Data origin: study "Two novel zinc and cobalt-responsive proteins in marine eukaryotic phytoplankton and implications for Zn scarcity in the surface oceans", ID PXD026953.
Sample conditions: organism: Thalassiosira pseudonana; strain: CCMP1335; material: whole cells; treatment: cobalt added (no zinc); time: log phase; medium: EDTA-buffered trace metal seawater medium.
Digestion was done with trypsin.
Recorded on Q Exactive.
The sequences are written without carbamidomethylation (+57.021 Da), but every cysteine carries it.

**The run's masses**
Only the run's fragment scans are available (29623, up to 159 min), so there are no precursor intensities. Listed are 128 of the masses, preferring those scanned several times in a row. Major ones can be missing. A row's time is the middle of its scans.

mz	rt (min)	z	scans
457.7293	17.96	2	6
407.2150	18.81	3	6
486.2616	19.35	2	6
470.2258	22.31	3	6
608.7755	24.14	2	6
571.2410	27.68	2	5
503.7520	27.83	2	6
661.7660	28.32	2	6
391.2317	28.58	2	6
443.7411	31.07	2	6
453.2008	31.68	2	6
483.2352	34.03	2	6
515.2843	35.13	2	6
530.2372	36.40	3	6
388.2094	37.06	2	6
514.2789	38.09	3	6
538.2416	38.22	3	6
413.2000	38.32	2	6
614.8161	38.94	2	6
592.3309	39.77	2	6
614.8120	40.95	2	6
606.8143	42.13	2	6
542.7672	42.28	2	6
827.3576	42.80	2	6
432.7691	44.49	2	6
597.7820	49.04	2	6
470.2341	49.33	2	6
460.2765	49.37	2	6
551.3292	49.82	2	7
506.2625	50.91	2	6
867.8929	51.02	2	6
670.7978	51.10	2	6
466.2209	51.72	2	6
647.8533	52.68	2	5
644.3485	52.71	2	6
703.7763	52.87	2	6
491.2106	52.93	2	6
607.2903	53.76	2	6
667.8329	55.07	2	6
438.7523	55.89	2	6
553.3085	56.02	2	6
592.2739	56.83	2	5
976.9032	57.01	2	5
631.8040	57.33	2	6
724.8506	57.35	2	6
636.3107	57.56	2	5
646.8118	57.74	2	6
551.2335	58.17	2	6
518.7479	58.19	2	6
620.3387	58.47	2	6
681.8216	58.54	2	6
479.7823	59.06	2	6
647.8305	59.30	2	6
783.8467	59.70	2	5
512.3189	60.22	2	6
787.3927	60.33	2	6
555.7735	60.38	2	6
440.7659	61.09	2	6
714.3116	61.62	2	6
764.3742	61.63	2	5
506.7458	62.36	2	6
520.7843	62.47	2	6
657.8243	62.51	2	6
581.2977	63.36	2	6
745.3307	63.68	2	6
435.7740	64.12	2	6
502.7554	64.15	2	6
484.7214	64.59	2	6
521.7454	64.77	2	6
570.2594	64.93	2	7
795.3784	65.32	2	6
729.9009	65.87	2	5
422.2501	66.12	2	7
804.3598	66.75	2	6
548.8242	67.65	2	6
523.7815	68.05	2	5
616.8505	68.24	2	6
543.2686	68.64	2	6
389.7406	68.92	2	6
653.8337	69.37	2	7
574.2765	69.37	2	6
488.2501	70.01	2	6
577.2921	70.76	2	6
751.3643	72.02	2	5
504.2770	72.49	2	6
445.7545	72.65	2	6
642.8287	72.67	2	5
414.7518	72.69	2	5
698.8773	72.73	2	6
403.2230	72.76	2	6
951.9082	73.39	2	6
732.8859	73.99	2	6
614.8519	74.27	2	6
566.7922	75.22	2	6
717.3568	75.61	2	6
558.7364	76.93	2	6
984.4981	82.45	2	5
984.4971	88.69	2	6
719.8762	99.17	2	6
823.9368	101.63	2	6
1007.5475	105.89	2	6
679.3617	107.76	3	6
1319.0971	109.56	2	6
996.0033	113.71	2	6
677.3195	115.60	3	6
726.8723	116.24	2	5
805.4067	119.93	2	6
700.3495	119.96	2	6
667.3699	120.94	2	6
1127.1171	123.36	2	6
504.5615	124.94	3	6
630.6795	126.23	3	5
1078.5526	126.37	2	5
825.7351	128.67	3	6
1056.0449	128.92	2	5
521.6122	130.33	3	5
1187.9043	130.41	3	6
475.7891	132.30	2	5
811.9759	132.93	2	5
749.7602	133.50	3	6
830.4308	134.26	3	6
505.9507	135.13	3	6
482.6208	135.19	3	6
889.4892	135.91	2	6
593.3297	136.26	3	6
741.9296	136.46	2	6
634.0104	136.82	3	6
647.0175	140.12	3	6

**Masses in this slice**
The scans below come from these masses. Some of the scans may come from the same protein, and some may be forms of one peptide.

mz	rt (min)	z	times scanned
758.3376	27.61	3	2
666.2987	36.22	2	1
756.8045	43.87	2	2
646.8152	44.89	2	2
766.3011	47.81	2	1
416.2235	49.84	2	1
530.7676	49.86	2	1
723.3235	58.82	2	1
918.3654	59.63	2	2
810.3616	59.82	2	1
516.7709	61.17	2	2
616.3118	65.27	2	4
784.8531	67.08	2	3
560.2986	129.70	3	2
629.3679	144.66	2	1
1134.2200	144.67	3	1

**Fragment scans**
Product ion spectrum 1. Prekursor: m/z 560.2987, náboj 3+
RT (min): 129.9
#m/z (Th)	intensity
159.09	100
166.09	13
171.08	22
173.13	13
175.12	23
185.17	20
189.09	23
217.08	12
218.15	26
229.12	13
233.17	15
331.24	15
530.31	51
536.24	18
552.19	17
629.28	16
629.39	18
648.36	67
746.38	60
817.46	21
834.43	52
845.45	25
Best hit: TDYRPLVWSTELAK (confidence 99%)
Protein: SCP domain-containing protein (THAPSDRAFT_20786, B8BQN4, Thalassiosira pseudonana)
Annotation: 159.09 (imm W) | 648.36 (y6) | 746.38 (b6) | 834.43 (y7) | 530.31 (int(YRPL)) | 218.15 (y2) | 845.45 (b7) | 189.09 (a2) | 817.46 (a7) | 536.24 (b4) | 331.24 (y3) | 217.08 (b2)

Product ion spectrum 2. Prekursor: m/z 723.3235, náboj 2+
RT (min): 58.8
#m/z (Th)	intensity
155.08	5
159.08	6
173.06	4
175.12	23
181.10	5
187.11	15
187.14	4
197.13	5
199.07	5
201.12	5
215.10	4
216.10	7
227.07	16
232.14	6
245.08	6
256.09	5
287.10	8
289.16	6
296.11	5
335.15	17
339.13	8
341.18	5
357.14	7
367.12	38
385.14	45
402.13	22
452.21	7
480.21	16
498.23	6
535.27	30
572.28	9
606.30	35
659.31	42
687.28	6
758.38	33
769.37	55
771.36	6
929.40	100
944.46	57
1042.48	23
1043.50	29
Best hit: EDGTICYASICR selected as M+1 (confidence 90%)
Protein: SCP domain-containing protein (THAPSDRAFT_20786, B8BQN4, Thalassiosira pseudonana)
Annotation: 929.40 (y7) | 769.37 (y6) | 385.14 (b4-H2O) | 606.30 (y5) | 535.27 (y4) | 175.12 (y1) | 1042.48 (y8) | 335.15 (y2) | 227.07 (b2-H2O) | 572.28 (y9++) | 498.23 (b5-H2O) | 245.08 (b2) | 159.08 (int(GT)) | 201.12 (int(SI)) | 173.06 (int(DG))

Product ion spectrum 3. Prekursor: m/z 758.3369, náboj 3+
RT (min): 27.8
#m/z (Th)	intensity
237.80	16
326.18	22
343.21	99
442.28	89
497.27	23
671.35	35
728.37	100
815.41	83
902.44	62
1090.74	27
Best hit: VPASAASTDDNNNNSSGGGDVPAR (confidence 90%)
Protein: Uncharacterized protein (THAPSDRAFT_25796, B8CG07, Thalassiosira pseudonana)
Annotation: 728.37 (y8) | 343.21 (y3) | 442.28 (y4) | 815.41 (y9) | 902.44 (y10) | 671.35 (y7) | 497.27 (b6) | 326.18 (y3-NH3)

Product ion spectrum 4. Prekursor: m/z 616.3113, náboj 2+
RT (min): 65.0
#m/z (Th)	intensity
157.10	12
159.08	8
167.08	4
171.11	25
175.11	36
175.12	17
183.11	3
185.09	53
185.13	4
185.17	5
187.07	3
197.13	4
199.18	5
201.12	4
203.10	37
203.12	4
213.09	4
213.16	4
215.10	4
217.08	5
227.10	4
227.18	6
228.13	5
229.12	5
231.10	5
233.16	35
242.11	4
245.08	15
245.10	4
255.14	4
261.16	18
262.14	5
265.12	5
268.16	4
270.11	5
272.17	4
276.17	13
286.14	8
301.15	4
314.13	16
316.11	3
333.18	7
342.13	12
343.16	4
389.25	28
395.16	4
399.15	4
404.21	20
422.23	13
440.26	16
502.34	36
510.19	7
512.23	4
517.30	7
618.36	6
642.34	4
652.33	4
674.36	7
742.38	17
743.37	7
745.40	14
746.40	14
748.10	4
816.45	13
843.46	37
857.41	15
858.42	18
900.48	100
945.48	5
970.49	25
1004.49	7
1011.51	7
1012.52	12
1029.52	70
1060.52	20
Best hit: TTEGPEDILTR (confidence 99%)
Protein: SCP domain-containing protein (THAPSDRAFT_20786, B8BQN4, Thalassiosira pseudonana)
Annotation: 900.48 (y8) | 1029.52 (y9) | 185.09 (b2-H2O) | 843.46 (y7) | 203.10 (b2) | 502.34 (y4) | 175.11 (a2) | 389.25 (y3) | 175.12 (y1) | 314.13 (b3-H2O) | 245.08 (int(ED)) | 746.40 (y6) | 276.17 (y2) | 422.23 (y7++) | 342.13 (int(PED)) | 159.08 (int(EG-CO)) | 1011.51 (y9-H2O) | 227.18 (int(IL)) | 217.08 (int(ED-CO)) | 199.18 (int(IL-CO)) | 231.10 (int(TE)) | 229.12 (int(DI)) | 213.09 (int(TE-H2O)) | 227.10 (int(PE)) | 201.12 (int(DI-CO)) | 399.15 (int(GPED)) | 187.07 (int(EG))
Probably co-isolated: AVDEADLLAADK, charge 2, m/z 615.81; its peaks: 171.11 (b2) | 262.14 (y2) | 286.14 (b3) | 333.18 (y3) | 404.21 (y4) | 517.30 (y5) | 816.45 (y8) | 1060.52 (y10)

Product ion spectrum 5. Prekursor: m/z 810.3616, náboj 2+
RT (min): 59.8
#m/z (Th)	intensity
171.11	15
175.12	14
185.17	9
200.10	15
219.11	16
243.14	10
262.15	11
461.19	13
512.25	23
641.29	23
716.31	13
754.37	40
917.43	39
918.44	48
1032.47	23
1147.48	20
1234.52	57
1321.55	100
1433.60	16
Best hit: VAQSSDDYLESYSR (confidence 99%)
Protein: Major facilitator superfamily (MFS) profile domain-containing protein (THAPSDRAFT_23782, B8C718, Thalassiosira pseudonana)
Annotation: 1321.55 (y11) | 1234.52 (y10) | 754.37 (y6) | 917.43 (y7) | 641.29 (y5) | 1032.47 (y8) | 512.25 (y4) | 1147.48 (y9) | 200.10 (int(AQ)) | 171.11 (b2) | 175.12 (y1) | 716.31 (y12-H2O++) | 262.15 (y2) | 243.14 (int(LE))

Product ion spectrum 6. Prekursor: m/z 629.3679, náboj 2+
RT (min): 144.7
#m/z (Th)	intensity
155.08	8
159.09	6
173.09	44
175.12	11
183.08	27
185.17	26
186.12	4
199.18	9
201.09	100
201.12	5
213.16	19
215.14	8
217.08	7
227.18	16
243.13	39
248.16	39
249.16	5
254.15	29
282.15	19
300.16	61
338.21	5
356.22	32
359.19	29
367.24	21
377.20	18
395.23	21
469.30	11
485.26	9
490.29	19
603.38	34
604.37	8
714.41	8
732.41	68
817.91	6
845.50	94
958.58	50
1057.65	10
Best hit: EAVLLELLETK (confidence 99%)
Protein: PDZ domain-containing protein (THAPSDRAFT_23755, B8C6W4, Thalassiosira pseudonana)
Annotation: 201.09 (b2) | 845.50 (y7) | 732.41 (y6) | 300.16 (b3) | 958.58 (y8) | 173.09 (a2) | 248.16 (y2) | 243.13 (int(LE)) | 603.38 (y5) | 356.22 (int(LLE)) | 359.19 (y3-H2O) | 183.08 (b2-H2O) | 185.17 (int(VL-CO)) | 395.23 (b4-H2O) | 490.29 (y4) | 282.15 (b3-H2O) | 213.16 (int(VL)) | 377.20 (y3) | 227.18 (int(LL)) | 469.30 (int(LLEL)) | 1057.65 (y9) | 199.18 (int(LL-CO)) | 485.26 (int(ELLE)) | 714.41 (y6-H2O) | 215.14 (int(LE-CO))

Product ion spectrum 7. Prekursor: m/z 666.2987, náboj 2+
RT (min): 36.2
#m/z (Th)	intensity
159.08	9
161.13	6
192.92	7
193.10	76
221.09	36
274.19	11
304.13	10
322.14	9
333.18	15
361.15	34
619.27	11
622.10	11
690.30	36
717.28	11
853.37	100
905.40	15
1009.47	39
Best hit: GYTGVYANGDGEK selected as M+1 (confidence 99%)
Protein: Aliphatic amidase (THAPSDRAFT_22473, B8C0K1, Thalassiosira pseudonana)
Annotation: 853.37 (y8) | 193.10 (a2) | 1009.47 (y10) | 690.30 (y7) | 221.09 (b2) | 361.15 (b4-H2O) | 333.18 (y3) | 619.27 (y6) | 304.13 (b3-H2O) | 159.08 (int(TG)) | 322.14 (b3)

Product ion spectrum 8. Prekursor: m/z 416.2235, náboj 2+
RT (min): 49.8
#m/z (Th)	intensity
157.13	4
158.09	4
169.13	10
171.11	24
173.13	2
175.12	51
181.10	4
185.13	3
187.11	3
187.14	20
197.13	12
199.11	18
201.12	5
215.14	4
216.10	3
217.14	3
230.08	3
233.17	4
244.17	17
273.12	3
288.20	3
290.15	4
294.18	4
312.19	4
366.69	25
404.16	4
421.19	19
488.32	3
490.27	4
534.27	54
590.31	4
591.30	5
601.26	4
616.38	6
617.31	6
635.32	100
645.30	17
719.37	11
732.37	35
Best hit: VPTLMDR (confidence 99%)
Protein: SCP domain-containing protein (THAPSDRAFT_20786, B8BQN4, Thalassiosira pseudonana)
Annotation: 635.32 (y5) | 534.27 (y4) | 175.12 (y1) | 732.37 (y6) | 366.69 (y6++) | 171.11 (int(PT-CO)) | 187.14 (int(TL-CO)) | 421.19 (y3) | 199.11 (int(PT)) | 197.13 (b2) | 169.13 (a2) | 617.31 (y5-H2O) | 158.09 (y1-NH3) | 404.16 (y3-NH3) | 181.10 (int(PT-H2O)) | 290.15 (y2) | 215.14 (int(TL)) | 312.19 (int(PTL)) | 294.18 (int(PTL-H2O)) | 273.12 (y2-NH3)

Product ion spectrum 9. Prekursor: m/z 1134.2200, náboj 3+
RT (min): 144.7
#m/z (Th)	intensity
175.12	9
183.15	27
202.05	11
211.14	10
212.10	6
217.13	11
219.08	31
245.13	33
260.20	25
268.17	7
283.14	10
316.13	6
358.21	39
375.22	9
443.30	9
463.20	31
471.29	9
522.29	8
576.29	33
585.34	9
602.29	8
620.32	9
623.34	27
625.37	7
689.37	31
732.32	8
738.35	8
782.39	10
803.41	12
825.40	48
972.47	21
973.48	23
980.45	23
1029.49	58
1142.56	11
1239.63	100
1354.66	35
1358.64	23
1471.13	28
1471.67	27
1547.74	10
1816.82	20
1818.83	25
Best hit: AM(ox)PFLINPANTDGLIGSNGFDPLGFSDTFDIK (confidence 99%)
Protein: Fucoxanthin chl a/c light-harvesting protein, lhcr type (Lhcr1, B8C8Q0, Thalassiosira pseudonana)
Annotation: 1239.63 (y11) | 1029.49 (y9) | 825.40 (y7) | 358.21 (int(PFL)) | 1354.66 (y12) | 576.29 (b5) | 245.13 (int(PF)) | 463.20 (b4) | 689.37 (b6) | 219.08 (b2) | 183.15 (int(PL-CO)) | 623.34 (y5) | 260.20 (y2) | 1358.64 (b13) | 972.47 (y8) | 1816.82 (y17) | 803.41 (b7) | 1142.56 (y10) | 217.13 (int(PF-CO)) | 211.14 (int(PL)) | 283.14 (int(NPA)) | 585.34 (int(PFLIN)) | 471.29 (int(PFLI)) | 620.32 (y11++) | 375.22 (y3) | 522.29 (y4) | 625.37 (b6-CH4SO) | 268.17 (int(PLG)) | 212.10 (int(NP)) | 316.13 (b3)

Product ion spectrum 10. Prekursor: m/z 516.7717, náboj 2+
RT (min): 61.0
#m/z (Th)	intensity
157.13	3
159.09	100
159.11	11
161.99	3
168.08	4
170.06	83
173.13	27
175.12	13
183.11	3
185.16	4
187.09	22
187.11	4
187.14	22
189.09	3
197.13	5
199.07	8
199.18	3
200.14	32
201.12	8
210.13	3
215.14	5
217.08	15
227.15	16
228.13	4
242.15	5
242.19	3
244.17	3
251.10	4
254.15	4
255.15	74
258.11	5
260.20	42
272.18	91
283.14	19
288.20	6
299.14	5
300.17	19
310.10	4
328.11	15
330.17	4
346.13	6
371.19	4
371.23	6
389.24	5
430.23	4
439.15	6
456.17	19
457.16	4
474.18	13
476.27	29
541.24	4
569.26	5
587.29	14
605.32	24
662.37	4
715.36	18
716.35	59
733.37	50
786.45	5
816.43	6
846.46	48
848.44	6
Best hit: WLQESEIK (confidence 99%)
Protein: Fucoxanthin chl a/c light-harvesting protein, lhcr type (Lhcr1, B8C8Q0, Thalassiosira pseudonana)
Annotation: 159.09 (imm W) | 272.18 (a2) | 716.35 (y6-NH3) | 733.37 (y6) | 846.46 (y7) | 260.20 (y2) | 476.27 (y4) | 605.32 (y5) | 300.17 (b2) | 715.36 (y6-H2O) | 328.11 (int(ESE-H2O)) | 217.08 (int(ES)) | 474.18 (int(QESE)) | 199.07 (int(ES-H2O)) | 346.13 (int(ESE)) | 371.23 (y3-H2O) | 242.15 (int(LQ)) | 258.11 (int(QE)) | 389.24 (y3) | 371.19 (int(LQE)) | 330.17 (int(SEI)) | 242.19 (y2-H2O) | 189.09 (int(ES-CO))

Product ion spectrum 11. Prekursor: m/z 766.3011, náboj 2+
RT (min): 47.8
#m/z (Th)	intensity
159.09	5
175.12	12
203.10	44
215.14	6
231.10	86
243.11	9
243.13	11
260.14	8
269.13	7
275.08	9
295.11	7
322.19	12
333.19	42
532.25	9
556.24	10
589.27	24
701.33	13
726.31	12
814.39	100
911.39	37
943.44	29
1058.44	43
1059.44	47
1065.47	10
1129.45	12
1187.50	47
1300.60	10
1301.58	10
Best hit: AGNCAM(ox)GQYDDWK (confidence 98%)
Protein: SCP domain-containing protein (THAPSDRAFT_20786, B8BQN4, Thalassiosira pseudonana)
Annotation: 333.19 (y2) | 911.39 (y7) | 726.31 (y5) | 1065.47 (y9-CH4SO) | 556.24 (y9-H2O++) | 243.11 (b3) | 159.09 (imm W)

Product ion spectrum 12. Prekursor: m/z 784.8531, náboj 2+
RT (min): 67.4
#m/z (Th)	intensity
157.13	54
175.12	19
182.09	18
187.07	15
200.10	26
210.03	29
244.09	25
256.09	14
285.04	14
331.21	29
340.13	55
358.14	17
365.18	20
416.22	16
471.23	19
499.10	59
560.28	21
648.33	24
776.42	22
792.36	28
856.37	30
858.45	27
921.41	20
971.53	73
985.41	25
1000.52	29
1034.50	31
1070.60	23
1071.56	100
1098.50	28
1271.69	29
Best hit: ENNLLEGENM(ox)SFR (confidence 99%)
Protein: SCP domain-containing protein (THAPSDRAFT_20786, B8BQN4, Thalassiosira pseudonana)
Annotation: 340.13 (b3-H2O) | 1034.50 (y9-CH4SO) | 856.37 (y7) | 1098.50 (y9) | 792.36 (y7-CH4SO) | 985.41 (y8) | 244.09 (b2) | 921.41 (y8-CH4SO) | 471.23 (b4) | 175.12 (y1) | 358.14 (b3)

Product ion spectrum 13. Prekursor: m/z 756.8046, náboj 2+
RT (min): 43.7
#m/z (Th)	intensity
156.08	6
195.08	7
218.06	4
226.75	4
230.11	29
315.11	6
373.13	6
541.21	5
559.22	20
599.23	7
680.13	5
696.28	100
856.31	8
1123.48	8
Best hit: TQCGPLCPPEGCH (confidence 99%)
Protein: SCP domain-containing protein (THAPSDRAFT_20786, B8BQN4, Thalassiosira pseudonana)
Annotation: 696.28 (y6) | 230.11 (b2) | 1123.48 (y10) | 856.31 (y7) | 599.23 (y5) | 315.11 (int(CGP)) | 373.13 (y3) | 156.08 (y1) | 541.21 (int(PPEGC)) | 218.06 (int(CG))

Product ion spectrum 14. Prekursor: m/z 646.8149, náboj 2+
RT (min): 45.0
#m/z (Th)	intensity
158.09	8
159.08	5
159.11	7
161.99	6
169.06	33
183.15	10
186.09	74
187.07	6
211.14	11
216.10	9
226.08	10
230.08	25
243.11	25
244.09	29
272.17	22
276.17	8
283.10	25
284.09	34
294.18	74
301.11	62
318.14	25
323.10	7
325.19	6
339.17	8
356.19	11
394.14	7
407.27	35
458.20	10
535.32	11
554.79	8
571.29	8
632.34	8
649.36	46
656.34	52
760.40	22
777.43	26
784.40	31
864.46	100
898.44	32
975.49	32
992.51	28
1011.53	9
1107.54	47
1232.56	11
Best hit: ANDQSQNQLFK (confidence 99%)
Protein: Aliphatic amidase (THAPSDRAFT_22473, B8C0K1, Thalassiosira pseudonana)
Annotation: 864.46 (y7) | 294.18 (y2) | 186.09 (b2) | 301.11 (b3) | 1107.54 (y9) | 649.36 (y5) | 407.27 (y3) | 284.09 (b3-NH3) | 169.06 (b2-NH3) | 975.49 (y8-NH3) | 244.09 (int(DQ)) | 992.51 (y8) | 777.43 (y6) | 283.10 (b3-H2O) | 230.08 (int(ND)) | 243.11 (int(QN)) | 760.40 (y6-NH3) | 535.32 (y4) | 356.19 (int(NQL)) | 458.20 (int(QSQN)) | 216.10 (int(QS)) | 632.34 (y5-NH3) | 276.17 (y2-H2O) | 158.09 (a2) | 325.19 (y5++)

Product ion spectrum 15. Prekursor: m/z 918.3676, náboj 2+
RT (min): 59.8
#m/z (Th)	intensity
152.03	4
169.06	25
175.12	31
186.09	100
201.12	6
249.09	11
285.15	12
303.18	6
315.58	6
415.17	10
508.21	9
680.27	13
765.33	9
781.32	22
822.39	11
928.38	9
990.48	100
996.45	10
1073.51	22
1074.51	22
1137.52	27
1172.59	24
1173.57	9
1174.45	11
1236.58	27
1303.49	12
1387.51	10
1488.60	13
Best hit: GQVTM(ox)EDMFTGDM(ox)ADR (confidence 99%)
Protein: Fucoxanthin chl a/c light-harvesting protein, lhcr type (Lhcr1, B8C8Q0, Thalassiosira pseudonana)
Annotation: 186.09 (b2) | 175.12 (y1) | 169.06 (b2-NH3) | 781.32 (y7) | 680.27 (y6) | 1303.49 (y11) | 285.15 (b3) | 1174.45 (y10) | 249.09 (int(TM(ox))) | 928.38 (y8) | 508.21 (y4) | 201.12 (int(VT))

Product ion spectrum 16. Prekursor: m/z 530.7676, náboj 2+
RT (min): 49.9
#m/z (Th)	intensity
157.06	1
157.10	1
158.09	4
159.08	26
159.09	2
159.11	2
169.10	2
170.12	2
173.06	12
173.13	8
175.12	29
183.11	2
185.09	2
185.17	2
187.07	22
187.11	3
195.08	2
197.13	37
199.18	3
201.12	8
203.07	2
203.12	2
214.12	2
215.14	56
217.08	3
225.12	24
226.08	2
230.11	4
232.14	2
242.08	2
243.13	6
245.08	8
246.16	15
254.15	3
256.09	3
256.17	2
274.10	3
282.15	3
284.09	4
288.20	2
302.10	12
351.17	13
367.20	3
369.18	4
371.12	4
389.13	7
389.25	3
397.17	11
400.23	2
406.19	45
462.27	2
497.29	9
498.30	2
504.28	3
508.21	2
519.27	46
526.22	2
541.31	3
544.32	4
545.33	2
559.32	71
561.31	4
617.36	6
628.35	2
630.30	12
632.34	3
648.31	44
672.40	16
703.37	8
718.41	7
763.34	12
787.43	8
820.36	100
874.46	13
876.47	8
Best hit: DASDLPSSIR (confidence 99%)
Protein: PDZ domain-containing protein (THAPSDRAFT_23755, B8C6W4, Thalassiosira pseudonana)
Annotation: 559.32 (y5) | 175.12 (y1) | 159.08 (a2) | 187.07 (b2) | 672.40 (y6) | 874.46 (y8) | 787.43 (y7) | 389.13 (b4) | 371.12 (b4-H2O) | 158.09 (y1-NH3) | 256.09 (b3-H2O) | 541.31 (y5-H2O) | 274.10 (b3) | 288.20 (y2) | 462.27 (y4)

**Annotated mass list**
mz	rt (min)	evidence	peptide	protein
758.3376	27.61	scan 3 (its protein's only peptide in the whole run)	VPASAASTDDNNNNSSGGGDVPAR	Uncharacterized protein (B8CG07) (rests on one peptide)
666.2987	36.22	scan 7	GYTGVYANGDGEK selected as M+1	Aliphatic amidase (B8C0K1)
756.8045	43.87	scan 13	TQCGPLCPPEGCH	SCP domain-containing protein (B8BQN4)
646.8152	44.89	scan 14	ANDQSQNQLFK	Aliphatic amidase (B8C0K1)
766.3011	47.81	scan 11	AGNCAM(ox)GQYDDWK	SCP domain-containing protein (B8BQN4)
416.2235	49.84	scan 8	VPTLMDR	SCP domain-containing protein (B8BQN4)
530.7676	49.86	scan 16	DASDLPSSIR	PDZ domain-containing protein (B8C6W4)
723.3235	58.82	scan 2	EDGTICYASICR selected as M+1	SCP domain-containing protein (B8BQN4)
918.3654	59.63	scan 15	GQVTM(ox)EDMFTGDM(ox)ADR	Lhcr1
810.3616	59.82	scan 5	VAQSSDDYLESYSR	Major facilitator superfamily (MFS) profile domain-containing protein (B8C718)
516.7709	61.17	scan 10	WLQESEIK	Lhcr1
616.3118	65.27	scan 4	TTEGPEDILTR	SCP domain-containing protein (B8BQN4)
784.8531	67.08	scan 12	ENNLLEGENM(ox)SFR	SCP domain-containing protein (B8BQN4)
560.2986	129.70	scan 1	TDYRPLVWSTELAK	SCP domain-containing protein (B8BQN4)
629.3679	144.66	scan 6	EAVLLELLETK	PDZ domain-containing protein (B8C6W4)
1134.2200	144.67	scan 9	AM(ox)PFLINPANTDGLIGSNGFDPLGFSDTFDIK	Lhcr1

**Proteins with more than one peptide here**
- Scans 1, 2, 4, 8, 11, 12 and 13: 7 peptides of SCP domain-containing protein (THAPSDRAFT_20786, B8BQN4, Thalassiosira pseudonana). These scans cover residues 434-447, 465-477, 484-494, 531-542 and 546-578 of its 578 residues.
- Scans 6 and 16: 2 peptides of PDZ domain-containing protein (THAPSDRAFT_23755, B8C6W4, Thalassiosira pseudonana). These scans cover residues 844-854 and 866-875 of its 1007 residues.
- Scans 7 and 14: 2 peptides of Aliphatic amidase (THAPSDRAFT_22473, B8C0K1, Thalassiosira pseudonana). These scans cover residues 270-280 and 285-297 of its 359 residues.
- Scans 9, 10 and 15: 3 peptides of Fucoxanthin chl a/c light-harvesting protein, lhcr type (Lhcr1, B8C8Q0, Thalassiosira pseudonana). These scans cover residues 36-75 and 135-150 of its 204 residues.